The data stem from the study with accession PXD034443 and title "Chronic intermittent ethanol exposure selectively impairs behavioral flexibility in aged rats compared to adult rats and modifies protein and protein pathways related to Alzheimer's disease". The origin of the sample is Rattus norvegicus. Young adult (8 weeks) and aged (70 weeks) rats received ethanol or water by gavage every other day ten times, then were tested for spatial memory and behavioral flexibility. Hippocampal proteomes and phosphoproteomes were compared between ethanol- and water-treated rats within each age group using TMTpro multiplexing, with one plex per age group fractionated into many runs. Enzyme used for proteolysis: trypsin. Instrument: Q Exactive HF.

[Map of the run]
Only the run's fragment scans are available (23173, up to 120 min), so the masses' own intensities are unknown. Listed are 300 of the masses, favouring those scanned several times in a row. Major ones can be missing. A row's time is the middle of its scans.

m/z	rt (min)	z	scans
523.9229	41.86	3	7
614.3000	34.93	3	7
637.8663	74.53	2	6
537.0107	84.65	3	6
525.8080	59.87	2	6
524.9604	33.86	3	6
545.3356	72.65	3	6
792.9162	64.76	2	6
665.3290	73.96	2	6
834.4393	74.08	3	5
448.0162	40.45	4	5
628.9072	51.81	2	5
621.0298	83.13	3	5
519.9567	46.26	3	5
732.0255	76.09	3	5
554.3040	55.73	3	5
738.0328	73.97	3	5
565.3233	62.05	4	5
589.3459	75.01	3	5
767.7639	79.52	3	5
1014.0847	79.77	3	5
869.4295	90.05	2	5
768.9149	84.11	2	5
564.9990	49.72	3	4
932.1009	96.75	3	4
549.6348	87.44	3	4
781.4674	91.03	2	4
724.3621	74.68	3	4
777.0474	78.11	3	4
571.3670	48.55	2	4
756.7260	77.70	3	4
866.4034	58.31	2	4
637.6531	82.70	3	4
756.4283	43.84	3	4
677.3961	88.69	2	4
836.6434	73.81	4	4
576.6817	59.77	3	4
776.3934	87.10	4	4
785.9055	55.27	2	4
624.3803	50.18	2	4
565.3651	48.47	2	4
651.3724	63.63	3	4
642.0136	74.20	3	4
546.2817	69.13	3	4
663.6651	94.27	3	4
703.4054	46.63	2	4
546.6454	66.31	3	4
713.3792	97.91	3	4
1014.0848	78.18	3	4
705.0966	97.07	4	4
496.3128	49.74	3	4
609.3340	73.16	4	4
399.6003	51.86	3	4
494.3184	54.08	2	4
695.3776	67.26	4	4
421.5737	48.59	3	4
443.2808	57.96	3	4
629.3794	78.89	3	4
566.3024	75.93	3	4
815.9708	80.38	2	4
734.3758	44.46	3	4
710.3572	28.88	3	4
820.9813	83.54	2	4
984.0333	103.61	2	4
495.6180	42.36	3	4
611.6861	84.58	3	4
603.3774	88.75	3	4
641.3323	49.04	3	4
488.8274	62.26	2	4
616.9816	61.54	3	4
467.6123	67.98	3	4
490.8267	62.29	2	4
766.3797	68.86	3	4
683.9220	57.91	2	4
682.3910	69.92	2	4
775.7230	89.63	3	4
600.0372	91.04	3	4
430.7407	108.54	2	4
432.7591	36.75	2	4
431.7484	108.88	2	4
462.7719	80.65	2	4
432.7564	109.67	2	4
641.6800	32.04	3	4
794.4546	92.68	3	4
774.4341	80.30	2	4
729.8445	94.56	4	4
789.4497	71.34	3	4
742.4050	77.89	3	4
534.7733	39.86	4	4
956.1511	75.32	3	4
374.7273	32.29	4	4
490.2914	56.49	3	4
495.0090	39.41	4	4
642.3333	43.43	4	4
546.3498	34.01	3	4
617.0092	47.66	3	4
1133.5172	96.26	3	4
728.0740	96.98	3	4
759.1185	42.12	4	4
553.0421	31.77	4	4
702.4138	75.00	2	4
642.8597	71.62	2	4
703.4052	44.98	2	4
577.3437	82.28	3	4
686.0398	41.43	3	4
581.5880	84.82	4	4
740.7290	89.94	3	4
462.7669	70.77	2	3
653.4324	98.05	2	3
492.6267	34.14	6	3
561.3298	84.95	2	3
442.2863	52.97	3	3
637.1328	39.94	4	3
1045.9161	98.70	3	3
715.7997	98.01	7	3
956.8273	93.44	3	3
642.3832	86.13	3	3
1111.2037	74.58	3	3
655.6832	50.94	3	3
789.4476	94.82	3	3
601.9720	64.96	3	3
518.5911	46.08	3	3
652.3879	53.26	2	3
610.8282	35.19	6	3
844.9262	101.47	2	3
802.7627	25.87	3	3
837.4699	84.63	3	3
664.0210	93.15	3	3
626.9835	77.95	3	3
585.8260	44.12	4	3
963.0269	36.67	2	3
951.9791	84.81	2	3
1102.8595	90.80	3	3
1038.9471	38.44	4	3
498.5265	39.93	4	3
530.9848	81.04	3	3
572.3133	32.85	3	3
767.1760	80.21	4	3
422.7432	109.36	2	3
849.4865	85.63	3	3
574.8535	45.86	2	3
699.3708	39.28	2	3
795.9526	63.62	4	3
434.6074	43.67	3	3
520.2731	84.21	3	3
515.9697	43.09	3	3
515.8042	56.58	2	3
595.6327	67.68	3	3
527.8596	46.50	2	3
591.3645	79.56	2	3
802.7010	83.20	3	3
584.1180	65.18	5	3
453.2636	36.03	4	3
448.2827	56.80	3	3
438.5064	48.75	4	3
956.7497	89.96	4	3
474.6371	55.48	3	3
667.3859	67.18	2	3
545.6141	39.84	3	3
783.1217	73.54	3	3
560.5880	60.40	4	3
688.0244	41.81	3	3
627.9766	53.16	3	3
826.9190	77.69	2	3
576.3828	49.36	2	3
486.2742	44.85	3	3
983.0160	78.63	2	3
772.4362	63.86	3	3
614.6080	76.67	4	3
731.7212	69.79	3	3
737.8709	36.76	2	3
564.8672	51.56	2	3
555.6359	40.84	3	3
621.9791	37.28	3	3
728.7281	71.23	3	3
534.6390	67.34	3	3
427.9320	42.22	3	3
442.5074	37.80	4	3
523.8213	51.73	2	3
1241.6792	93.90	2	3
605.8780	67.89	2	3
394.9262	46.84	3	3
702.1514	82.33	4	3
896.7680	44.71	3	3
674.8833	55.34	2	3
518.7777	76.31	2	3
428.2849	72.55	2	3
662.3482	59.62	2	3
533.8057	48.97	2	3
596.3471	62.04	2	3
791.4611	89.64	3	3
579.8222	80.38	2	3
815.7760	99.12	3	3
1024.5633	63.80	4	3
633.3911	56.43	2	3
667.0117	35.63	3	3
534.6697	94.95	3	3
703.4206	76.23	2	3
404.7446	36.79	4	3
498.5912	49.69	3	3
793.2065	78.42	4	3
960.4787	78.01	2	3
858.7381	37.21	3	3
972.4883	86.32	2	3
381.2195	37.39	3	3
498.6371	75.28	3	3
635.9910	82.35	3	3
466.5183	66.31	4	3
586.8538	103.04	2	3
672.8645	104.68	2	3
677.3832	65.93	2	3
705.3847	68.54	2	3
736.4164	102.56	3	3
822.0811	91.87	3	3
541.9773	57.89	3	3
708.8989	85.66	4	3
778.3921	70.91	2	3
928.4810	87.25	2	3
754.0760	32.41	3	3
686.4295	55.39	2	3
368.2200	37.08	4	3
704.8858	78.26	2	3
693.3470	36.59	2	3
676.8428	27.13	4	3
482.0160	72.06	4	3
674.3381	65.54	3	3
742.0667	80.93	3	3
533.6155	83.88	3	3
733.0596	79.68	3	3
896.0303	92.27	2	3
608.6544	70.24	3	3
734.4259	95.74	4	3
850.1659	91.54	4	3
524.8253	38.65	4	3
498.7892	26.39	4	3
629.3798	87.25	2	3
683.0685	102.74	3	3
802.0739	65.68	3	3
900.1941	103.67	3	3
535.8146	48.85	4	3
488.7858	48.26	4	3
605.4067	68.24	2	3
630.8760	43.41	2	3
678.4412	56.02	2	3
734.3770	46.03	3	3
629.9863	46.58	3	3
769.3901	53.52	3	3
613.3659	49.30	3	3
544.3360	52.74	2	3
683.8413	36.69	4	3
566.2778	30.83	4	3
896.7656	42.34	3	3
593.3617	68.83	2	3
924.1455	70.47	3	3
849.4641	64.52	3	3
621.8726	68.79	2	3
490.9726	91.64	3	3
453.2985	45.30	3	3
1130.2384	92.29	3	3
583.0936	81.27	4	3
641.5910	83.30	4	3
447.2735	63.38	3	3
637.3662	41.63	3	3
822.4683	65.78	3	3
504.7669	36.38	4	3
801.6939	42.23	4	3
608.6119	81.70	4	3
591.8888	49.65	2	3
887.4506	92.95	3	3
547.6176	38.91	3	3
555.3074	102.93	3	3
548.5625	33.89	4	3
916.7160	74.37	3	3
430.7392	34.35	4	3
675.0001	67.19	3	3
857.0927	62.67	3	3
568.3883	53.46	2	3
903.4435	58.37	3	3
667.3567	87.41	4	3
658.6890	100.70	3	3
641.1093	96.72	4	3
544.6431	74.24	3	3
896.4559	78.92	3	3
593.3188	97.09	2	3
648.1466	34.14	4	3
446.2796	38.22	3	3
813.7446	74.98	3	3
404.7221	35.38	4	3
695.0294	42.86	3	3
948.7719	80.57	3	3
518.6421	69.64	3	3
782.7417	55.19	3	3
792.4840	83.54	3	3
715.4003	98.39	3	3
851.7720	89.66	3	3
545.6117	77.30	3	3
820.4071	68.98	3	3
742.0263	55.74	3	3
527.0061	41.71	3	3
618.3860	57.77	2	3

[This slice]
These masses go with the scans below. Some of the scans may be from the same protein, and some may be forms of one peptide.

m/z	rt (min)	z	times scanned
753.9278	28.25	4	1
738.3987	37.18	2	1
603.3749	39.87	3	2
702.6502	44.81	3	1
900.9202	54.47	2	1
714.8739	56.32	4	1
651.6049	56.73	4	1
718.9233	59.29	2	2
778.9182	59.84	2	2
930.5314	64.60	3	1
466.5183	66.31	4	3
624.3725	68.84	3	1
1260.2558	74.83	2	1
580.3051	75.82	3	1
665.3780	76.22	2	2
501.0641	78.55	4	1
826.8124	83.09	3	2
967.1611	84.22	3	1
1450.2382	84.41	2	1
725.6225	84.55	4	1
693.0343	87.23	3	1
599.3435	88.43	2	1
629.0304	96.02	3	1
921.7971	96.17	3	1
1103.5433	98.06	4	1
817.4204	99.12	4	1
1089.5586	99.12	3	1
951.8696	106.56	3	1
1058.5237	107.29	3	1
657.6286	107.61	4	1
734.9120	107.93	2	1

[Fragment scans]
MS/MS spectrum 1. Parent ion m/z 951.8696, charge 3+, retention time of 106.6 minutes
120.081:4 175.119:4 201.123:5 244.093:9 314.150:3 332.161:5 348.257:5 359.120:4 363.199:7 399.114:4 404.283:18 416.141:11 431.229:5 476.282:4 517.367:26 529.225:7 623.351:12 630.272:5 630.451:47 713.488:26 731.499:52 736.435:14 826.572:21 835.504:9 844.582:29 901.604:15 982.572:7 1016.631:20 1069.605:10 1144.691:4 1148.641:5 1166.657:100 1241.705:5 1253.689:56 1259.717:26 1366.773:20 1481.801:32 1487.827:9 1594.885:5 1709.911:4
Proposed peptides:
- (tmtpro)-VLITLGDQDIDLSPSFVIFLSTR, probability 99%
From: Cytoplasmic dynein 1 heavy chain 1 (Dync1h1, P38650)
Peak labels: 120.081 = imm F | 175.119 = y1 | 201.123 = internal-LS | 244.093 = internal-DQ | 314.150 = internal-PSF-H2O | 332.161 = internal-PSF | 359.120 = internal-DQD | 363.199 = y3 | 404.283 = b1 | 416.141 = internal-GDQD | 431.229 = internal-PSFV | 476.282 = y4 | 517.367 = b2 | 623.351 = y5 | 630.451 = b3 | 713.488 = b4-H2O | 731.499 = b4 | 736.435 = y6 | 826.572 = b5-H2O | 835.504 = y7 | 844.582 = b5 | 901.604 = b6 | 982.572 = y8 | 1016.631 = b7 | 1069.605 = y9 | 1144.691 = b8 | 1148.641 = y10-H2O | 1166.657 = y10 | 1241.705 = b9-H2O | 1253.689 = y11 | 1259.717 = b9 | 1366.773 = y12 | 1481.801 = y13 | 1487.827 = b11 | 1594.885 = y14 | 1709.911 = y15

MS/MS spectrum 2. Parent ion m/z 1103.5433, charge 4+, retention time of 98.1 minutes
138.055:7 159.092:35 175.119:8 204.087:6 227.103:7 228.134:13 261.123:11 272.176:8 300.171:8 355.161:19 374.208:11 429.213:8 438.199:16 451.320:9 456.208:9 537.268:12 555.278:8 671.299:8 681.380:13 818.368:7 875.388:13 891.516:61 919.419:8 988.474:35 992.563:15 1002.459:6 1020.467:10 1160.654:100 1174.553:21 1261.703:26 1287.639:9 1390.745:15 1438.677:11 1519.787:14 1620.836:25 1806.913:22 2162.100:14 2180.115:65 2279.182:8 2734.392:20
Proposed peptides:
- VQADEQFGIWLESSSPEQTVPYLWTEETPATPIGQAIHR, probability 99%
From: Cytoplasmic dynein 1 heavy chain 1 (Dync1h1, P38650)
Peak labels: 159.092 = imm W | 175.119 = y1 | 227.103 = internal-PE | 228.134 = b2 | 261.123 = internal-PY | 272.176 = internal-IW-CO | 300.171 = internal-IW | 355.161 = internal-PEQ | 374.208 = internal-PYL | 429.213 = internal-WLE | 456.208 = internal-PEQT | 555.278 = internal-PEQTV | 671.299 = b6 | 681.380 = y6 | 818.368 = b7 | 875.388 = b8 | 891.516 = y8 | 988.474 = b9 | 992.563 = y9 | 1160.654 = y11 | 1174.553 = b10 | 1261.703 = y12 | 1287.639 = b11 | 1390.745 = y13 | 1519.787 = y14 | 1620.836 = y15 | 1806.913 = y16 | 2162.100 = y19-H2O | 2180.115 = y19 | 2279.182 = y20 | 2734.392 = y24

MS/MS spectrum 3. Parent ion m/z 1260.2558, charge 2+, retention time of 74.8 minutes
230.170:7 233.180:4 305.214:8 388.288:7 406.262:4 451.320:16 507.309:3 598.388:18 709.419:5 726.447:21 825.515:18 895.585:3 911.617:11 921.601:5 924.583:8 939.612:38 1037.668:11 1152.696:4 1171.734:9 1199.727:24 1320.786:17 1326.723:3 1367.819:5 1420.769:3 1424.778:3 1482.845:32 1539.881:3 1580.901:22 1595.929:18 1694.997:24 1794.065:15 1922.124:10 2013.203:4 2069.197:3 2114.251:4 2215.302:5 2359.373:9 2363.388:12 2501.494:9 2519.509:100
Proposed peptides:
- (tmtpro)-TTK(tmtpro)PYPADIVVQFK(tmtpro), probability 99%
From: Contactin-1 (Cntn1, Q63198)
Peak labels: 305.214 = whole tag | 406.262 = b1 | 451.320 = y1 | 507.309 = b2 | 598.388 = y2 | 709.419 = y3-NH3 | 726.447 = y3 | 825.515 = y4 | 911.617 = a3 | 921.601 = b3-H2O | 924.583 = y5 | 939.612 = b3 | 1037.668 = y6 | 1152.696 = y7 | 1171.734 = a5 | 1199.727 = b5 | 1320.786 = y9 | 1367.819 = b7 | 1482.845 = b8 | 1580.901 = y11 | 1595.929 = b9 | 1694.997 = b10 | 1794.065 = b11 | 1922.124 = b12 | 2013.203 = y12 | 2069.197 = b13 | 2114.251 = y13 | 2519.509 = p

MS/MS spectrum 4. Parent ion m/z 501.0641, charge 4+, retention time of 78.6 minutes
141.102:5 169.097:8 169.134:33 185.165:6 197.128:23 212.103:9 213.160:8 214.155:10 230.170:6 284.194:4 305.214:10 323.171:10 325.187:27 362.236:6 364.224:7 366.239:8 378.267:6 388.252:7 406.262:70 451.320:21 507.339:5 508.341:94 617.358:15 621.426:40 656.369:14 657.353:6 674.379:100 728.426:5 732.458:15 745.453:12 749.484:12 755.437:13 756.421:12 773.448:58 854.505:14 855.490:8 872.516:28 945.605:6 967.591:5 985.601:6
Proposed peptides:
- (tmtpro)-TPNGVVLAPVQLGK(tmtpro), probability 99%
From: Cytoplasmic dynein 1 heavy chain 1 (Dync1h1, P38650)
Peak labels: 141.102 = internal-AP-CO | 169.097 = internal-AP | 169.134 = internal-PV-CO | 185.165 = internal-VL-CO | 197.128 = internal-PV | 212.103 = internal-PN | 213.160 = internal-VL | 305.214 = whole tag | 325.187 = internal-PVQ | 378.267 = a1 | 406.262 = b1 | 451.320 = y1 | 508.341 = y2 | 617.358 = b3 | 621.426 = y3 | 656.369 = b4-H2O | 657.353 = b4-NH3 | 674.379 = b4 | 732.458 = y4-NH3 | 745.453 = a5 | 749.484 = y4 | 755.437 = b5-H2O | 756.421 = b5-NH3 | 773.448 = b5 | 854.505 = b6-H2O | 855.490 = b6-NH3 | 872.516 = b6 | 945.605 = y6 | 967.591 = b7-H2O | 985.601 = b7

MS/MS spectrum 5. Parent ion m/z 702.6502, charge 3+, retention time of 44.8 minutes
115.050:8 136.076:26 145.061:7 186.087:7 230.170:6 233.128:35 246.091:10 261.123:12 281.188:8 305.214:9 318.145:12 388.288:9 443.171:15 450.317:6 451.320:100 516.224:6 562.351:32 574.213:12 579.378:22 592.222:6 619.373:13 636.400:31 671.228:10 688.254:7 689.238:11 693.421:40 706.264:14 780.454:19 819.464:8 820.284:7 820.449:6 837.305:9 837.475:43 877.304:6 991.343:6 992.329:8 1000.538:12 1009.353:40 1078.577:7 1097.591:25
Proposed peptides:
- MGGGGTMNMGDPYGSGGQK(tmtpro), probability 99%
From: Splicing factor proline and glutamine rich (Sfpq, A0ABZ3NND6)
Peak labels: 115.050 = internal-GG | 136.076 = imm Y | 145.061 = internal-GS | 186.087 = internal-GQ | 233.128 = internal-PY-CO | 246.091 = b3 | 261.123 = internal-PY | 305.214 = whole tag | 318.145 = internal-PYG | 443.171 = b6-H2O | 451.320 = y1 | 562.351 = y2-NH3 | 574.213 = b7-H2O | 579.378 = y2 | 592.222 = b7 | 619.373 = y3-NH3 | 636.400 = y3 | 688.254 = b8-H2O | 689.238 = b8-NH3 | 693.421 = y4 | 706.264 = b8 | 780.454 = y5 | 819.464 = y6-H2O | 820.284 = b9-NH3 | 820.449 = y6-NH3 | 837.305 = b9 | 837.475 = y6 | 877.304 = b10-NH3 | 991.343 = b11-H2O | 992.329 = b11-NH3 | 1000.538 = y7 | 1009.353 = b11 | 1097.591 = y8

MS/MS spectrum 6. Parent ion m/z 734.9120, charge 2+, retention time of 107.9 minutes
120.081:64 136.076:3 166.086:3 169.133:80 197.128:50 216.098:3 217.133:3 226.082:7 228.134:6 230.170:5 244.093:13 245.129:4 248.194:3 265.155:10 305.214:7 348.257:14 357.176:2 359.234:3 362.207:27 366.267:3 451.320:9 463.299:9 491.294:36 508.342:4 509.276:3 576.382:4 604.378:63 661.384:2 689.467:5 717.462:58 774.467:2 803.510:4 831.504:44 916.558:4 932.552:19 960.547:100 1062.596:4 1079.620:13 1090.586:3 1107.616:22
Proposed peptides:
- (tmtpro)-WLLNEFPVF, probability 99%
From: Contactin-1 (Cntn1, Q63198)
Peak labels: 120.081 = imm F | 166.086 = y1 | 169.133 = internal-PV-CO | 197.128 = internal-PV | 216.098 = internal-NE-CO | 217.133 = internal-FP-CO | 226.082 = internal-NE-H2O | 228.134 = internal-LN | 244.093 = internal-NE | 245.129 = internal-FP | 265.155 = y2 | 305.214 = whole tag | 357.176 = internal-LNE | 362.207 = y3 | 463.299 = a1 | 491.294 = b1 | 509.276 = y4 | 576.382 = a2 | 604.378 = b2 | 689.467 = a3 | 717.462 = b3 | 803.510 = a4 | 831.504 = b4 | 932.552 = a5 | 960.547 = b5 | 1079.620 = a6 | 1090.586 = b6-NH3 | 1107.616 = b6

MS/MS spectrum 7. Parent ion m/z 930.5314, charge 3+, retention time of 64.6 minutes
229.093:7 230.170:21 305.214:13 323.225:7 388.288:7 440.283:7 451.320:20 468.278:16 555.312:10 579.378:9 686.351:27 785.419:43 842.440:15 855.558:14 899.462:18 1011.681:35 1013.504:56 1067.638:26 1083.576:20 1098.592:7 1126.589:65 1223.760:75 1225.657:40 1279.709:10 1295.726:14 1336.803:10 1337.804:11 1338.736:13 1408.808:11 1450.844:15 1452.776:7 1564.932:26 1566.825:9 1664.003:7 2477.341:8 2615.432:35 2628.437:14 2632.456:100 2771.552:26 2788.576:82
Proposed peptides:
- (tmtpro)-YSMVGGNLVINNPDK(tmtpro)QK(tmtpro), probability 99%
From: Contactin-1 (Cntn1, Q63198)
Peak labels: 229.093 = internal-NN | 305.214 = whole tag | 440.283 = a1 | 451.320 = y1 | 468.278 = b1 | 555.312 = b2 | 579.378 = y2 | 686.351 = b3 | 785.419 = b4 | 842.440 = b5 | 899.462 = b6 | 1011.681 = y3 | 1013.504 = b7 | 1098.592 = a8 | 1126.589 = b8 | 1223.760 = y5 | 1225.657 = b9 | 1337.804 = y6 | 1338.736 = b10 | 1452.776 = b11 | 1564.932 = y8 | 1566.825 = b12 | 1664.003 = y9

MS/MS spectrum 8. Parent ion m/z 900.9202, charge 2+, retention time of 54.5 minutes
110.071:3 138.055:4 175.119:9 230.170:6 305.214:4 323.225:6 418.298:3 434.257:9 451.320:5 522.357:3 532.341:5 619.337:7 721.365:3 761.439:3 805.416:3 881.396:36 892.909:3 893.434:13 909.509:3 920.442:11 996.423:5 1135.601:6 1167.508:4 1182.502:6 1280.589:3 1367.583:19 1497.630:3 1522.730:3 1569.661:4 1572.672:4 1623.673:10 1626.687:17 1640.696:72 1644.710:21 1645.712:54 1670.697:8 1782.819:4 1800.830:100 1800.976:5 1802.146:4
Proposed peptides:
- (tmtpro)-EGQWDC(cam)SLC(cam)SVR, probability 99%
From: E3 SUMO-protein ligase RanBP2 (Ranbp2, A0A8I5YC36)
Peak labels: 175.119 = y1 | 305.214 = whole tag | 434.257 = b1 | 619.337 = b3 | 721.365 = y6 | 805.416 = b4 | 881.396 = y7 | 920.442 = b5 | 996.423 = y8 | 1167.508 = b7 | 1182.502 = y9 | 1280.589 = b8 | 1367.583 = y11 | 1800.830 = p

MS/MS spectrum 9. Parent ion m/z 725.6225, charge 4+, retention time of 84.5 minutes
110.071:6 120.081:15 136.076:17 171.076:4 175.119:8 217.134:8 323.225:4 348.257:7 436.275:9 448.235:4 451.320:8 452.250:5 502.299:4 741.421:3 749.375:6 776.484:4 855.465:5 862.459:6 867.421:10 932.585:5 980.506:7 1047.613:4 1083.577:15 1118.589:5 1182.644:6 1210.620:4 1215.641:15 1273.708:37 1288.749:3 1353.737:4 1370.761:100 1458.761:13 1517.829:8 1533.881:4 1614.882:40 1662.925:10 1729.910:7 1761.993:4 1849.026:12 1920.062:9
Proposed peptides:
- STEATLSFGYLDPFPPEDRPEVK(tmtpro), probability 90%
From: Contactin-1 (Cntn1, Q63198)
Peak labels: 120.081 = imm F | 136.076 = imm Y | 171.076 = b2-H2O | 451.320 = y1 | 776.484 = y4 | 932.585 = y5 | 1047.613 = y6 | 1273.708 = y8 | 1353.737 = y9-NH3 | 1370.761 = y9 | 1517.829 = y10 | 1614.882 = y11 | 1729.910 = y12

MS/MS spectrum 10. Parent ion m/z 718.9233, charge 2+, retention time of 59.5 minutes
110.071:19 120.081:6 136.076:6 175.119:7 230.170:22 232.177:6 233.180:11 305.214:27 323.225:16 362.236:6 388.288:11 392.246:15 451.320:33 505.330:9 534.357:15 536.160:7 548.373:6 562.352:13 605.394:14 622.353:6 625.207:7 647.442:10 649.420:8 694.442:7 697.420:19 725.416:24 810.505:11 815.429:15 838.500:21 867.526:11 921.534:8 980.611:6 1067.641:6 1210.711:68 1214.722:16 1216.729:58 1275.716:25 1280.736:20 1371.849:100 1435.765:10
Proposed peptides:
- (tmtpro)-SLGYLM(ox)K(tmtpro) as its M+1 isotope, probability 90%
From: MAGUK p55 subfamily member 3 (Mpp3, O88954)
Peak labels: 136.076 = imm Y | 305.214 = whole tag | 392.246 = b1 | 451.320 = y1 | 505.330 = b2 | 534.357 = a3 | 562.352 = b3 | 647.442 = y3-CH4SO | 697.420 = a4 | 725.416 = b4 | 810.505 = a5 | 838.500 = b5 | 867.526 = y5-CH4SO | 921.534 = b6-CH4SO | 980.611 = y6-CH4SO

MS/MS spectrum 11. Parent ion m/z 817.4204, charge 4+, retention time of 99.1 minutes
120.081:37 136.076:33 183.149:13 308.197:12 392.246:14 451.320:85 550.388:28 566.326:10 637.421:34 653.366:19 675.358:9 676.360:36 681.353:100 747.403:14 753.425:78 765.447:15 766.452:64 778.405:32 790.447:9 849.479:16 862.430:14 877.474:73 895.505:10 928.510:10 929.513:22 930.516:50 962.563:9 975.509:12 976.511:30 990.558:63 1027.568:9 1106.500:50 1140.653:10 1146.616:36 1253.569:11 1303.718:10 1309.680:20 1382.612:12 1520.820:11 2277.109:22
Proposed peptides:
- (tmtpro)-NFDPVLPPLPDNIDEDFEEESVK(tmtpro), probability 90%
From: MAGUK p55 subfamily member 3 (Mpp3, O88954)
Peak labels: 120.081 = imm F | 308.197 = internal-LPP | 451.320 = y1 | 550.388 = y2 | 566.326 = b2 | 637.421 = y3 | 681.353 = b3 | 778.405 = b4 | 849.479 = a5 | 877.474 = b5 | 895.505 = y5 | 962.563 = a6 | 990.558 = b6 | 2277.109 = y17

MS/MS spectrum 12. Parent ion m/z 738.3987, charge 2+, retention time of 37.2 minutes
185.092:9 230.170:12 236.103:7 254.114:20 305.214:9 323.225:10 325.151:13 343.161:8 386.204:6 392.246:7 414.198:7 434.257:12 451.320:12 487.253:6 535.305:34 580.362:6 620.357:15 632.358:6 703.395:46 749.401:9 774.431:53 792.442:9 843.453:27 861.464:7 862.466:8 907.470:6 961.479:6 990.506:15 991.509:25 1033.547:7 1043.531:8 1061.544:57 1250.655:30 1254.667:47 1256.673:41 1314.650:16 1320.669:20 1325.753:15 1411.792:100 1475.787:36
Proposed peptides:
- (tmtpro)-SLDEM(ox)EK(tmtpro), probability 90%
From: Splicing factor proline and glutamine rich (Sfpq, A0ABZ3NND6)
Peak labels: 305.214 = whole tag | 392.246 = b1 | 451.320 = y1 | 580.362 = y2 | 620.357 = b3 | 749.401 = b4 | 792.442 = y4-CH4SO | 907.470 = y5-CH4SO | 961.479 = b6-CH4SO | 1475.787 = p

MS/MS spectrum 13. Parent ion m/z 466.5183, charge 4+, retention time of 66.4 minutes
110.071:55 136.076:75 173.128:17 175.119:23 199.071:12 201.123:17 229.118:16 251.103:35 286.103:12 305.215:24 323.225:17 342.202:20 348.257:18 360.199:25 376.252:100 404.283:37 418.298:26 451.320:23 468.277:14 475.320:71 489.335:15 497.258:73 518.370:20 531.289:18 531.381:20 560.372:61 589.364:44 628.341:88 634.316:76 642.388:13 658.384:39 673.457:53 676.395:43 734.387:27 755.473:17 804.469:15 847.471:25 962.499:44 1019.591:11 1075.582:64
Proposed peptides:
- (tmtpro)-AVNSILDLVHHANR, probability 99%
From: cysteine--tRNA ligase (Cars2, A0A8I5ZXZ9)
Peak labels: 110.071 = imm H | 173.128 = internal-SI-CO | 175.119 = y1 | 201.123 = internal-SI | 229.118 = internal-LD | 305.215 = whole tag | 342.202 = internal-ILD | 348.257 = a1 | 360.199 = y3 | 376.252 = b1 | 475.320 = b2 | 497.258 = y4 | 589.364 = b3 | 634.316 = y5 | 658.384 = b4-H2O | 676.395 = b4

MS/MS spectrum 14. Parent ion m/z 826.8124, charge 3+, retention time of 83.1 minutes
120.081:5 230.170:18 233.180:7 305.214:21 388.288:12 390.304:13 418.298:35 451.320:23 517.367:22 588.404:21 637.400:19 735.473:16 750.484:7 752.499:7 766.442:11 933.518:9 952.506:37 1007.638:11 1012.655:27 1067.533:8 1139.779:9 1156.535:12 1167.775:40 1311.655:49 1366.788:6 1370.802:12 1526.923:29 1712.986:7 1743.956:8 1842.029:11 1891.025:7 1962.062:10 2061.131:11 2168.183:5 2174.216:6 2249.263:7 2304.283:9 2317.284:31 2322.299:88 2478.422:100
Proposed peptides:
- (tmtpro)-IVAFK(tmtpro)PFDGEEWK(tmtpro), probability 99%
From: Contactin-1 (Cntn1, Q63198)
Peak labels: 120.081 = imm F | 305.214 = whole tag | 390.304 = a1 | 418.298 = b1 | 451.320 = y1 | 517.367 = b2 | 588.404 = b3 | 637.400 = y2 | 735.473 = b4 | 750.484 = internal-VAFK(tmtpro) | 766.442 = y3 | 952.506 = y5 | 1067.533 = y6 | 1139.779 = a5 | 1167.775 = b5 | 1311.655 = y8 | 1526.923 = b8 | 1712.986 = b10 | 1743.956 = y9 | 1842.029 = b11 | 1891.025 = y10 | 1962.062 = y11 | 2061.131 = y12 | 2478.422 = p

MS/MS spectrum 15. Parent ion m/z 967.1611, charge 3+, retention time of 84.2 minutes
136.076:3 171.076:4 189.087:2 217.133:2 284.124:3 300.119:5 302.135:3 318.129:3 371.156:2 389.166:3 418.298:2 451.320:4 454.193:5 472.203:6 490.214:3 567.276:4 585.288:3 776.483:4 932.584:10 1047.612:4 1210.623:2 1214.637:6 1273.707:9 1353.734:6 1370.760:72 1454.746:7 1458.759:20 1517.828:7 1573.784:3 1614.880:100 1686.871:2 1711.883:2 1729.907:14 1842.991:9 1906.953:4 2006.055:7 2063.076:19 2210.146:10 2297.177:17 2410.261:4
The same neutral mass as scan 9, in a different charge state and at about the same time. Shared peaks include that scan's y4, y5, y6, y8, y9, y10, y11 and y12.
Proposed peptides:
- STEATLSFGYLDPFPPEDRPEVK(tmtpro), probability 99%
From: Contactin-1 (Cntn1, Q63198)
Peak labels: 136.076 = imm Y | 171.076 = b2-H2O | 189.087 = b2 | 284.124 = internal-TEA-H2O | 300.119 = b3-H2O | 302.135 = internal-TEA | 318.129 = b3 | 371.156 = b4-H2O | 389.166 = b4 | 451.320 = y1 | 472.203 = b5-H2O | 490.214 = b5 | 585.288 = b6-H2O | 776.483 = y4 | 932.584 = y5 | 1047.612 = y6 | 1273.707 = y8 | 1353.734 = y9-NH3 | 1370.760 = y9 | 1517.828 = y10 | 1614.880 = y11 | 1711.883 = y12-H2O | 1729.907 = y12 | 1842.991 = y13 | 2006.055 = y14 | 2063.076 = y15 | 2210.146 = y16 | 2297.177 = y17 | 2410.261 = y18

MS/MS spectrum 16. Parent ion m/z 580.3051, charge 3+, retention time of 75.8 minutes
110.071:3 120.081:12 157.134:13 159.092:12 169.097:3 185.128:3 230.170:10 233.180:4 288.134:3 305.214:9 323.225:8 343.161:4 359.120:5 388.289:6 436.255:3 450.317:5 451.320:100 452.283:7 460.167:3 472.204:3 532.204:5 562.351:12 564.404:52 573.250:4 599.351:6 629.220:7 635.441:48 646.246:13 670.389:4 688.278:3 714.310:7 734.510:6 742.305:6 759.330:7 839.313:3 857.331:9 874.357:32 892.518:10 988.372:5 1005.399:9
Proposed peptides:
- WTDENIDMVALK(tmtpro), probability 99%
From: Cytoplasmic dynein 1 heavy chain 1 (Dync1h1, P38650)
Peak labels: 157.134 = internal-AL-CO | 159.092 = imm W | 185.128 = internal-AL | 288.134 = b2 | 305.214 = whole tag | 343.161 = internal-NID | 359.120 = internal-DEN | 451.320 = y1 | 460.167 = internal-TDEN | 472.204 = internal-DENI | 532.204 = b4 | 564.404 = y2 | 629.220 = b5-NH3 | 635.441 = y3 | 646.246 = b5 | 734.510 = y4 | 742.305 = b6-NH3 | 759.330 = b6 | 857.331 = b7-NH3 | 874.357 = b7 | 988.372 = b8-NH3 | 1005.399 = b8

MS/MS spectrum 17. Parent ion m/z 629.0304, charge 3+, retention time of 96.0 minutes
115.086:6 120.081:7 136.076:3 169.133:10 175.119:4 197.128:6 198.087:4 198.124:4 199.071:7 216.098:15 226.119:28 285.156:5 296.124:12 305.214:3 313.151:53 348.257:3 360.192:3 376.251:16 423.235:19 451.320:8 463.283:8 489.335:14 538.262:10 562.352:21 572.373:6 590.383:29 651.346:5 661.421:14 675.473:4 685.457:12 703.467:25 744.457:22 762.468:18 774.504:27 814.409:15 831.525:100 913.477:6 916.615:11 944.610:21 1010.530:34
Proposed peptides:
- (tmtpro)-ASVVTLPVYLN(deam)FTR, probability 99%
From: Cytoplasmic dynein 1 heavy chain 1 (Dync1h1, P38650)
Peak labels: 120.081 = imm F | 136.076 = imm Y | 175.119 = y1 | 305.214 = whole tag | 348.257 = a1 | 360.192 = internal-PVY | 376.251 = b1 | 423.235 = y3 | 463.283 = b2 | 538.262 = y4 | 562.352 = b3 | 651.346 = y5 | 661.421 = b4 | 744.457 = b5-H2O | 762.468 = b5 | 814.409 = y6 | 913.477 = y7 | 1010.530 = y8

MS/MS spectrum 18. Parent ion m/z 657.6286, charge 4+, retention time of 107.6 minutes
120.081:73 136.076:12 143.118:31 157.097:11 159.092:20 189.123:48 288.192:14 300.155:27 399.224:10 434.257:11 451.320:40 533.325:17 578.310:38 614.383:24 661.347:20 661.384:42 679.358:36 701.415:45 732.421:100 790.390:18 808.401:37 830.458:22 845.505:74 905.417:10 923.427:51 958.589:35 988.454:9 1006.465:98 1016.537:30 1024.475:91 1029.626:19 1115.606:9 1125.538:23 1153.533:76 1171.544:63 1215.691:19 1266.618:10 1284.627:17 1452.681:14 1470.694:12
Proposed peptides:
- (tmtpro)-EVQALIAEGIALVWESYK(tmtpro), probability 99%
From: Cytoplasmic dynein 1 heavy chain 1 (Dync1h1, P38650)
Peak labels: 136.076 = imm Y | 159.092 = imm W | 300.155 = internal-EGI | 434.257 = b1 | 451.320 = y1 | 533.325 = b2 | 614.383 = y2 | 661.384 = b3 | 701.415 = y3 | 732.421 = b4 | 830.458 = y4 | 845.505 = b5 | 958.589 = b6 | 1016.537 = y5 | 1029.626 = b7 | 1115.606 = y6 | 1215.691 = b9

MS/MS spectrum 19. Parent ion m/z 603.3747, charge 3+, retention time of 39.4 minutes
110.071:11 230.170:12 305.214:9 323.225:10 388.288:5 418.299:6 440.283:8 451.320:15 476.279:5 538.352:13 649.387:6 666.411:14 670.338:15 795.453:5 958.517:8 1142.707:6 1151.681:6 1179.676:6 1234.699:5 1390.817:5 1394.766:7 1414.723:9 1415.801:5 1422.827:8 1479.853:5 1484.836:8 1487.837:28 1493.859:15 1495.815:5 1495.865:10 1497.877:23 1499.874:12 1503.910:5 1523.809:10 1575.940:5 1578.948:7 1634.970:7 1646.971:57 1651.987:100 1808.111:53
Proposed peptides:
- (tmtpro)-LK(tmtpro)YESQK(tmtpro), probability 70%
- (tmtpro)-LK(tmtpro)EYSQK(tmtpro), probability 15%
- (tmtpro)-LK(tmtpro)YEQSK(tmtpro), probability 5%
From: CUE domain containing 1 (Cuedc1, Q5PQP8), if the peptide is right
Peak labels (best match): 305.214 = whole tag | 418.299 = b1 | 451.320 = y1 | 649.387 = y3-NH3 | 666.411 = y3 | 795.453 = y4 | 958.517 = y5 | 1142.707 = b4 | 1390.817 = y6 | 1808.111 = p

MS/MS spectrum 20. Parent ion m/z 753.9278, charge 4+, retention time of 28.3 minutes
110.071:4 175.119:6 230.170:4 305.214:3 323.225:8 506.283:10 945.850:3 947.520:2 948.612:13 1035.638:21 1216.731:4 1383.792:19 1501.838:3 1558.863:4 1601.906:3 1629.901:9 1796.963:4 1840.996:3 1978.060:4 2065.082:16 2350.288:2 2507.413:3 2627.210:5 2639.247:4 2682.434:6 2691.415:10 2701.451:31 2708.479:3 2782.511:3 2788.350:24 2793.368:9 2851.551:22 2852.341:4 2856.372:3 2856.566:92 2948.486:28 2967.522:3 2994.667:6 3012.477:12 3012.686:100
Proposed peptides:
- (tmtpro)-GGPK(tmtpro)PGGGPGMGAPGGHPK(tmtpro)PPHR, probability 90%
From: Splicing factor proline and glutamine rich (Sfpq, A0ABZ3NND6)
Peak labels: 110.071 = imm H | 175.119 = y1 | 305.214 = whole tag | 506.283 = y4 | 948.612 = b4 | 1035.638 = y6 | 1216.731 = b8 | 1383.792 = y10 | 1501.838 = b11 | 1558.863 = b12 | 1601.906 = a13 | 1629.901 = b13 | 1796.963 = y15 | 1840.996 = b16 | 1978.060 = b17 | 2065.082 = y19 | 2507.413 = b19 | 3012.686 = p

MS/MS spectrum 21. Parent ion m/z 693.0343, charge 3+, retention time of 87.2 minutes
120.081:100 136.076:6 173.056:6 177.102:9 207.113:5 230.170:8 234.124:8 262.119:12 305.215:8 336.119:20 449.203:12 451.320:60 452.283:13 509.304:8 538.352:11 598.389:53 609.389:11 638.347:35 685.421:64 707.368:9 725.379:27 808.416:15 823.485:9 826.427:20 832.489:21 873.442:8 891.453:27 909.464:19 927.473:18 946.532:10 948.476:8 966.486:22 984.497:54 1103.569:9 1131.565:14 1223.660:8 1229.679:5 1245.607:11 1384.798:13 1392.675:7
Proposed peptides:
- (tmtpro)-FGESTTGFNFSFK(tmtpro), probability 99%
From: E3 SUMO-protein ligase RanBP2 (Ranbp2, A0A8I5YC36)
Peak labels: 120.081 = imm F | 234.124 = internal-FN-CO | 262.119 = internal-FN | 305.215 = whole tag | 451.320 = y1 | 452.283 = b1 | 509.304 = b2 | 598.389 = y2 | 638.347 = b3 | 685.421 = y3 | 707.368 = b4-H2O | 725.379 = b4 | 808.416 = b5-H2O | 826.427 = b5 | 832.489 = y4 | 909.464 = b6-H2O | 927.473 = b6 | 946.532 = y5 | 966.486 = b7-H2O | 984.497 = b7 | 1103.569 = a8 | 1131.565 = b8 | 1245.607 = b9 | 1392.675 = b10

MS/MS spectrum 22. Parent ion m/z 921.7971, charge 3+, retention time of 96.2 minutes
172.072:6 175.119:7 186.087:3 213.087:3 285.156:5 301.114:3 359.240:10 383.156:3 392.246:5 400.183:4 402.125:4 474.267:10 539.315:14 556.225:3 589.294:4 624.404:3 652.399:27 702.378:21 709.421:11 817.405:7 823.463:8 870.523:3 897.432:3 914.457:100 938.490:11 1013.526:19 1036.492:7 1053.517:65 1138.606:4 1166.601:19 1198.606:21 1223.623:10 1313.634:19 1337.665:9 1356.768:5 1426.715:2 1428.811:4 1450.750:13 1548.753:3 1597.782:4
Proposed peptides:
- (tmtpro)-SFLGNDDIGNLDGQVPDLDDLAR, probability 99%
From: E3 SUMO-protein ligase RanBP2 (Ranbp2, A0A8I5YC36)
Peak labels: 172.072 = internal-GN | 175.119 = y1 | 186.087 = internal-GQ | 213.087 = internal-PD | 285.156 = internal-LGN | 301.114 = internal-DGQ | 359.240 = y3 | 392.246 = b1 | 400.183 = internal-LGND | 402.125 = internal-GNDD | 474.267 = y4 | 539.315 = b2 | 556.225 = internal-PDLDD | 589.294 = y5 | 624.404 = a3 | 652.399 = b3 | 702.378 = y6 | 709.421 = b4 | 817.405 = y7 | 823.463 = b5 | 897.432 = y8-NH3 | 914.457 = y8 | 938.490 = b6 | 1013.526 = y9 | 1036.492 = b7-NH3 | 1053.517 = b7 | 1138.606 = a8 | 1166.601 = b8 | 1198.606 = y11 | 1223.623 = b9 | 1313.634 = y12 | 1337.665 = b10 | 1426.715 = y13 | 1450.750 = b11 | 1548.753 = b12-NH3 | 1597.782 = y15

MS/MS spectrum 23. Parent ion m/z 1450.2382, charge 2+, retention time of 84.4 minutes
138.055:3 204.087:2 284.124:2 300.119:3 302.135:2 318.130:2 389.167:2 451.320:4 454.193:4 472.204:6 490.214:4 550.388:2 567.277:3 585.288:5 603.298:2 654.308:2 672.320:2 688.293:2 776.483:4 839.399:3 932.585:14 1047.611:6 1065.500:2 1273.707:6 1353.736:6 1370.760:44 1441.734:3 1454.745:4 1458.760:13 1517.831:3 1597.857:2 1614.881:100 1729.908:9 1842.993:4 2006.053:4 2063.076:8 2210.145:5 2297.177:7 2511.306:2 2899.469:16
The same neutral mass as scan 15, at another charge and at about the same time. Shared peaks include that scan's y10, y11, y12, y13, y14, y15, y16 and y17.
Proposed peptides:
- STEATLSFGYLDPFPPEDRPEVK(tmtpro), probability 99%
From: Contactin-1 (Cntn1, Q63198)
Peak labels: 284.124 = internal-TEA-H2O | 300.119 = b3-H2O | 302.135 = internal-TEA | 318.130 = b3 | 389.167 = b4 | 451.320 = y1 | 472.204 = b5-H2O | 490.214 = b5 | 550.388 = y2 | 585.288 = b6-H2O | 603.298 = b6 | 672.320 = b7-H2O | 776.483 = y4 | 932.585 = y5 | 1047.611 = y6 | 1273.707 = y8 | 1353.736 = y9-NH3 | 1370.760 = y9 | 1441.734 = p-NH3^2+ | 1517.831 = y10 | 1597.857 = y11-NH3 | 1614.881 = y11 | 1729.908 = y12 | 1842.993 = y13 | 2006.053 = y14 | 2063.076 = y15 | 2210.145 = y16 | 2297.177 = y17 | 2511.306 = y19 | 2899.469 = p

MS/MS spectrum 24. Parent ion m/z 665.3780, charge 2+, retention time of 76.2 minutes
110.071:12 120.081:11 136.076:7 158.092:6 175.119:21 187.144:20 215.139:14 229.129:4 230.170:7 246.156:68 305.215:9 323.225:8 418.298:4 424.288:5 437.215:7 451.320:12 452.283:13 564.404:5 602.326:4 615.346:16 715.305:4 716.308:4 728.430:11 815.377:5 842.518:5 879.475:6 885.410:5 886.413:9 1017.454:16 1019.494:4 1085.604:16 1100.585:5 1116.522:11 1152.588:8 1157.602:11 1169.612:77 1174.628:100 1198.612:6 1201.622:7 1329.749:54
Proposed peptides:
- (tmtpro)-FYLLGADAR, probability 99%
From: Sarcosine dehydrogenase, mitochondrial (Sardh, Q64380)
Peak labels: 120.081 = imm F | 136.076 = imm Y | 158.092 = y1-NH3 | 175.119 = y1 | 229.129 = y2-NH3 | 246.156 = y2 | 305.215 = whole tag | 424.288 = a1 | 452.283 = b1 | 602.326 = y6 | 615.346 = b2 | 728.430 = b3 | 1329.749 = p

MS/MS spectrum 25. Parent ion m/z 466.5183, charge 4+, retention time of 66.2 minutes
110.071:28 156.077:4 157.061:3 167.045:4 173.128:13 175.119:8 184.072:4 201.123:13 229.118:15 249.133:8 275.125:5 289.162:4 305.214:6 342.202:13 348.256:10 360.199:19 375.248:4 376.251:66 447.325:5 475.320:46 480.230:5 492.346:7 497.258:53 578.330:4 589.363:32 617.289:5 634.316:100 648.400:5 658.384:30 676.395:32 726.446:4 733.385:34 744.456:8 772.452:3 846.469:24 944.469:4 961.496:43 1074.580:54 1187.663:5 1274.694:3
The same precursor as scan 13 and at about the same time. The peaks in common include scan 13's b1, b2, b3, b4, y1, y3, y4 and y5.
Proposed peptides:
- (tmtpro)-AVNSILDLVHHANR, probability 99%
From: cysteine--tRNA ligase (Cars2, A0A8I5ZXZ9)
Peak labels: 110.071 = imm H | 173.128 = internal-SI-CO | 175.119 = y1 | 201.123 = internal-SI | 229.118 = internal-LD | 249.133 = y4^2+ | 275.125 = internal-HH | 289.162 = y2 | 305.214 = whole tag | 342.202 = internal-ILD | 348.256 = a1 | 360.199 = y3 | 376.251 = b1 | 447.325 = a2 | 475.320 = b2 | 480.230 = y4-NH3 | 497.258 = y4 | 589.363 = b3 | 617.289 = y5-NH3 | 634.316 = y5 | 648.400 = a4 | 658.384 = b4-H2O | 676.395 = b4 | 733.385 = y6 | 772.452 = b5-NH3 | 846.469 = y7 | 944.469 = y8-NH3 | 961.496 = y8 | 1074.580 = y9 | 1187.663 = y10 | 1274.694 = y11

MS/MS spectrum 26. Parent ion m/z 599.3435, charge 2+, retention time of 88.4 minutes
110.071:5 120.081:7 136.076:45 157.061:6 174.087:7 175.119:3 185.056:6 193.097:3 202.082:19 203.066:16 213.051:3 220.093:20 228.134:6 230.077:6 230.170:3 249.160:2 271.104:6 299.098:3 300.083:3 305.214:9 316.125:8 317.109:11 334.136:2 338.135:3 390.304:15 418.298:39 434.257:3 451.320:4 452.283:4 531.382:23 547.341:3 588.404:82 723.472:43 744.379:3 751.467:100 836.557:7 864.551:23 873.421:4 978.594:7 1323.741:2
Proposed peptides:
- (tmtpro)-ILGYLNSN, probability 99%
From: Sodium-dependent neutral amino acid transporter SLC6A17 (Slc6a17, P31662)
Peak labels: 136.076 = imm Y | 202.082 = y2-H2O | 203.066 = y2-NH3 | 220.093 = y2 | 228.134 = internal-LN | 305.214 = whole tag | 316.125 = y3-H2O | 317.109 = y3-NH3 | 334.136 = y3 | 390.304 = a1 | 418.298 = b1 | 531.382 = b2 | 588.404 = b3 | 723.472 = a4 | 751.467 = b4 | 836.557 = a5 | 864.551 = b5 | 978.594 = b6

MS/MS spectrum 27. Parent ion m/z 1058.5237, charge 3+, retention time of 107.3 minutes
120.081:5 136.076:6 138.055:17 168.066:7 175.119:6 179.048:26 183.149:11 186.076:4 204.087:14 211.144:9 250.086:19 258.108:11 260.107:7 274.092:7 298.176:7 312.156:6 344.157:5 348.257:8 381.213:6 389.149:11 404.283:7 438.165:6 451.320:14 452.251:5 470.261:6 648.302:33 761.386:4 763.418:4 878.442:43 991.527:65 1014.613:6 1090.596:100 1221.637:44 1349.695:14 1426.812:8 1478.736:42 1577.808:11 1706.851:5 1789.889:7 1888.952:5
Proposed peptides:
- (tmtpro)-VEETDIVMQEVETVSQQYLPLSTAC(cam), probability 99%
From: Cytoplasmic dynein 1 heavy chain 1 (Dync1h1, P38650)
Peak labels: 136.076 = imm Y | 179.048 = y1 | 183.149 = internal-LP-CO | 211.144 = internal-LP | 250.086 = y2 | 258.108 = internal-QE | 260.107 = internal-MQ | 298.176 = internal-PLS | 344.157 = internal-SQQ | 389.149 = internal-MQE | 404.283 = b1 | 438.165 = y4 | 470.261 = internal-PLSTA | 648.302 = y6 | 761.386 = y7 | 763.418 = b4 | 878.442 = b5 | 991.527 = b6 | 1090.596 = b7 | 1221.637 = b8 | 1349.695 = b9 | 1478.736 = b10 | 1577.808 = b11 | 1706.851 = b12 | 1789.889 = b13-H2O | 1888.952 = b14-H2O

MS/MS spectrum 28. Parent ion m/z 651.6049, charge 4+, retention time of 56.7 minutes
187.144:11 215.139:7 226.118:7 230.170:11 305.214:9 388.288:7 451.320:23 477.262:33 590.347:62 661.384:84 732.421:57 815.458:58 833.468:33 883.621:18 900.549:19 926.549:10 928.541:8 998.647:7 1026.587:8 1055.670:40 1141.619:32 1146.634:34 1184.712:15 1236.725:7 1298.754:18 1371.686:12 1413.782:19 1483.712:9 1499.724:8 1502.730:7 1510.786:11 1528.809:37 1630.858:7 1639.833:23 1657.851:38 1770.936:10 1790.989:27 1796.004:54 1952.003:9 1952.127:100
Proposed peptides:
- (tmtpro)-GDIAATLEDDNEGDK(tmtpro)K(tmtpro), probability 99%
From: Eukaryotic translation initiation factor 5B (Eif5b, B2GUV7)
Peak labels: 187.144 = internal-TL-CO | 215.139 = internal-TL | 305.214 = whole tag | 451.320 = y1 | 477.262 = b2 | 590.347 = b3 | 661.384 = b4 | 732.421 = b5 | 815.458 = b6-H2O | 833.468 = b6 | 883.621 = y2 | 928.541 = b7-H2O | 998.647 = y3 | 1055.670 = y4 | 1184.712 = y5 | 1298.754 = y6 | 1413.782 = y7 | 1510.786 = y8-H2O | 1528.809 = y8 | 1639.833 = y9-H2O | 1657.851 = y9 | 1770.936 = y10

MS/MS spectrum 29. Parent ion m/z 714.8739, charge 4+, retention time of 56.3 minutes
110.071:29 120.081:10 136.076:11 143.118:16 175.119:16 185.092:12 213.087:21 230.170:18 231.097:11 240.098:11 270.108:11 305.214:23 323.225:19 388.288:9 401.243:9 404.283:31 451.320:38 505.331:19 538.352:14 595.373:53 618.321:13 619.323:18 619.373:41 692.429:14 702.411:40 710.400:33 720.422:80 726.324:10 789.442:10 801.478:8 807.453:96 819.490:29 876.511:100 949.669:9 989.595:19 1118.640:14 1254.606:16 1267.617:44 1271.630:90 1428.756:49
Proposed peptides:
- (tmtpro)-VTNTVGIEQTGETEATNPDGSK(tmtpro), probability 99%
From: E3 SUMO-protein ligase RanBP2 (Ranbp2, A0A8I5YC36)
Peak labels: 185.092 = internal-PD-CO | 213.087 = internal-PD | 231.097 = internal-ET | 270.108 = internal-PDG | 305.214 = whole tag | 404.283 = b1 | 451.320 = y1 | 505.331 = b2 | 538.352 = y2 | 595.373 = y3 | 619.373 = b3 | 692.429 = a4 | 702.411 = b4-H2O | 710.400 = y4 | 720.422 = b4 | 789.442 = y5-H2O | 801.478 = b5-H2O | 807.453 = y5 | 819.490 = b5 | 876.511 = b6 | 989.595 = b7 | 1118.640 = b8

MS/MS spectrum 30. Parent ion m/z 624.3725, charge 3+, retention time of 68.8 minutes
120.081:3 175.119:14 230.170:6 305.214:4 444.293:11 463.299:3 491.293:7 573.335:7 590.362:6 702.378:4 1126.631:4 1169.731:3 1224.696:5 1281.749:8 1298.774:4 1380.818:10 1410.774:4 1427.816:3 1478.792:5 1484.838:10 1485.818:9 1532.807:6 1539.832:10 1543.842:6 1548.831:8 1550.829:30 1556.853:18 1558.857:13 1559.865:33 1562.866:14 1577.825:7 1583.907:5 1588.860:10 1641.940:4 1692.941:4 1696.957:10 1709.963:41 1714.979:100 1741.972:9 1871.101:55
Proposed peptides:
- (tmtpro)-WVFK(tmtpro)EEGVLR, probability 99%
From: Dolichyl-diphosphooligosaccharide--protein glycosyltransferase 48 kDa subunit (Ddost, Q641Y0)
Peak labels: 120.081 = imm F | 175.119 = y1 | 305.214 = whole tag | 444.293 = y4 | 463.299 = a1 | 491.293 = b1 | 573.335 = y5 | 590.362 = b2 | 702.378 = y6 | 1169.731 = b4 | 1281.749 = y8 | 1298.774 = b5 | 1380.818 = y9 | 1427.816 = b6 | 1484.838 = b7 | 1583.907 = b8 | 1871.101 = p

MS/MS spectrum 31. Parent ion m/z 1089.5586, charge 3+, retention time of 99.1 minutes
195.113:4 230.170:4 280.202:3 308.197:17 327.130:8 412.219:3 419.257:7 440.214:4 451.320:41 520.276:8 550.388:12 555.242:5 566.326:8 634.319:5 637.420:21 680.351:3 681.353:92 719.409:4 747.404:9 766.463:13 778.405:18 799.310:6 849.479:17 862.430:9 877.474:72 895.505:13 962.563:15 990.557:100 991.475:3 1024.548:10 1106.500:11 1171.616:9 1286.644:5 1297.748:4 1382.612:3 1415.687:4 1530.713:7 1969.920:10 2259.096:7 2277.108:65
Same neutral mass as scan 11, at another charge and at about the same time. Shared peaks include that scan's b4, b5, b6, y1, y2, y3, y5 and y17.
Proposed peptides:
- (tmtpro)-NFDPVLPPLPDNIDEDFEEESVK(tmtpro), probability 99%
From: MAGUK p55 subfamily member 3 (Mpp3, O88954)
Peak labels: 195.113 = internal-PP | 308.197 = internal-LPP | 327.130 = internal-PDN | 419.257 = b1 | 440.214 = internal-LPDN | 451.320 = y1 | 520.276 = internal-PPLPD | 550.388 = y2 | 555.242 = internal-PDNID | 566.326 = b2 | 634.319 = internal-PPLPDN | 637.420 = y3 | 681.353 = b3 | 766.463 = y4 | 778.405 = b4 | 849.479 = a5 | 877.474 = b5 | 895.505 = y5 | 962.563 = a6 | 990.557 = b6 | 1024.548 = y6 | 1171.616 = y7 | 1286.644 = y8 | 1297.748 = b9 | 1415.687 = y9 | 1530.713 = y10 | 1969.920 = y14 | 2259.096 = y17-H2O | 2277.108 = y17

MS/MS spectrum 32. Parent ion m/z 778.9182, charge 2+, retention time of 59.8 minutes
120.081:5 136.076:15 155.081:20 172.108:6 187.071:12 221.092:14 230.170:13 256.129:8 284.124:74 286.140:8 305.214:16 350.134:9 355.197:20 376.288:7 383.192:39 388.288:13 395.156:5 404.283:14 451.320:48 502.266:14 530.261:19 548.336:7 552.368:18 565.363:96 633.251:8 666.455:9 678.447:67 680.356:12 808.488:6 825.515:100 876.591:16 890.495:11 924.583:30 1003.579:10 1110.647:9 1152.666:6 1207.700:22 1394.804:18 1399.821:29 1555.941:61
Proposed peptides:
- YGEPGEVFINK(tmtpro), probability 99%
From: Splicing factor proline and glutamine rich (Sfpq, A0ABZ3NND6)
Peak labels: 120.081 = imm F | 136.076 = imm Y | 155.081 = internal-PG | 187.071 = internal-GE | 221.092 = b2 | 284.124 = internal-GEP | 286.140 = internal-GEV | 305.214 = whole tag | 350.134 = b3 | 383.192 = internal-PGEV | 451.320 = y1 | 530.261 = internal-PGEVF | 548.336 = y2-NH3 | 565.363 = y2 | 633.251 = b6 | 678.447 = y3 | 808.488 = y4-NH3 | 825.515 = y4 | 924.583 = y5 | 1110.647 = y7 | 1207.700 = y8

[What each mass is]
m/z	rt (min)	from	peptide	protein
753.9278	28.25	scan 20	(tmtpro)-GGPK(tmtpro)PGGGPGMGAPGGHPK(tmtpro)PPHR	Sfpq
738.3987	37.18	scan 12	(tmtpro)-SLDEM(ox)EK(tmtpro)	Sfpq
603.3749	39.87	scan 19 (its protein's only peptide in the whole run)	(tmtpro)-LK(tmtpro)YESQK(tmtpro) (uncertain)	Cuedc1, if the peptide is right (rests on one peptide)
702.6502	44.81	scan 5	MGGGGTMNMGDPYGSGGQK(tmtpro)	Sfpq
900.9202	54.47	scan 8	(tmtpro)-EGQWDC(cam)SLC(cam)SVR	Ranbp2
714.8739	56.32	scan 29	(tmtpro)-VTNTVGIEQTGETEATNPDGSK(tmtpro)	Ranbp2
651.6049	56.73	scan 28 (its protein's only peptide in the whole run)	(tmtpro)-GDIAATLEDDNEGDK(tmtpro)K(tmtpro)	Eif5b (rests on one peptide)
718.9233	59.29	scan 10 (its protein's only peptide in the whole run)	(tmtpro)-SLGYLM(ox)K(tmtpro) as its M+1 isotope	Mpp3 (rests on one peptide)
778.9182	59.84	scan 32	YGEPGEVFINK(tmtpro)	Sfpq
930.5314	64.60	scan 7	(tmtpro)-YSMVGGNLVINNPDK(tmtpro)QK(tmtpro)	Cntn1
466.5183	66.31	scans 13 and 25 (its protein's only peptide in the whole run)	(tmtpro)-AVNSILDLVHHANR	Cars2 (rests on one peptide)
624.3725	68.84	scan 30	(tmtpro)-WVFK(tmtpro)EEGVLR	Ddost
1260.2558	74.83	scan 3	(tmtpro)-TTK(tmtpro)PYPADIVVQFK(tmtpro)	Cntn1
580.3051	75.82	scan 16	WTDENIDMVALK(tmtpro)	Dync1h1
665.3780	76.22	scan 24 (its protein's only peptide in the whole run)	(tmtpro)-FYLLGADAR	Sardh (rests on one peptide)
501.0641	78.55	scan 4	(tmtpro)-TPNGVVLAPVQLGK(tmtpro)	Dync1h1
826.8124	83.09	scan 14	(tmtpro)-IVAFK(tmtpro)PFDGEEWK(tmtpro)	Cntn1
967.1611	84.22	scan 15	STEATLSFGYLDPFPPEDRPEVK(tmtpro)	Cntn1
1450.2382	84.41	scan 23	STEATLSFGYLDPFPPEDRPEVK(tmtpro)	Cntn1
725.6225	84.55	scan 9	STEATLSFGYLDPFPPEDRPEVK(tmtpro)	Cntn1
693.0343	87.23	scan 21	(tmtpro)-FGESTTGFNFSFK(tmtpro)	Ranbp2
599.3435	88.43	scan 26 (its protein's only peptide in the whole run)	(tmtpro)-ILGYLNSN	Slc6a17 (rests on one peptide)
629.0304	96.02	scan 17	(tmtpro)-ASVVTLPVYLN(deam)FTR	Dync1h1
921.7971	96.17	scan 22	(tmtpro)-SFLGNDDIGNLDGQVPDLDDLAR	Ranbp2
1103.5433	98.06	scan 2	VQADEQFGIWLESSSPEQTVPYLWTEETPATPIGQAIHR	Dync1h1
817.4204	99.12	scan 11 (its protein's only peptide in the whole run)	(tmtpro)-NFDPVLPPLPDNIDEDFEEESVK(tmtpro)	Mpp3 (rests on one peptide)
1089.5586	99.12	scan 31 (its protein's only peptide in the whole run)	(tmtpro)-NFDPVLPPLPDNIDEDFEEESVK(tmtpro)	Mpp3 (rests on one peptide)
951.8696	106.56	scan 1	(tmtpro)-VLITLGDQDIDLSPSFVIFLSTR	Dync1h1
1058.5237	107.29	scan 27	(tmtpro)-VEETDIVMQEVETVSQQYLPLSTAC(cam)	Dync1h1
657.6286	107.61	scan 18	(tmtpro)-EVQALIAEGIALVWESYK(tmtpro)	Dync1h1
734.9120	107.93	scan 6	(tmtpro)-WLLNEFPVF	Cntn1

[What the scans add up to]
- Scans 1, 2, 4, 16, 17, 18 and 27: 7 peptides of Cytoplasmic dynein 1 heavy chain 1 (Dync1h1, P38650). These scans cover residues 809-826, 2642-2655, 2843-2854, 3658-3680, 3782-3806, 3949-3987 and 4600-4613 of its 4644 residues.
- Scans 3, 6, 7, 9, 14, 15 and 23: 5 peptides of Contactin-1 (Cntn1, Q63198). These scans cover residues 91-107, 125-147, 172-180, 236-249 and 745-757 of its 1021 residues.
- Scans 5, 12, 20 and 32: 4 peptides of Splicing factor proline and glutamine rich (Sfpq, A0ABZ3NND6). These scans cover residues 227-249, 333-343, 509-515 and 625-643 of its 720 residues.
- Scans 8, 21, 22 and 29: 4 peptides of E3 SUMO-protein ligase RanBP2 (Ranbp2, A0A8I5YC36). These scans cover residues 399-421, 1534-1545, 2135-2147 and 2667-2688 of its 3114 residues.
- Scans 10, 11 and 31: 2 peptides of MAGUK p55 subfamily member 3 (Mpp3, O88954). These scans cover residues 42-48 and 114-136 of its 585 residues.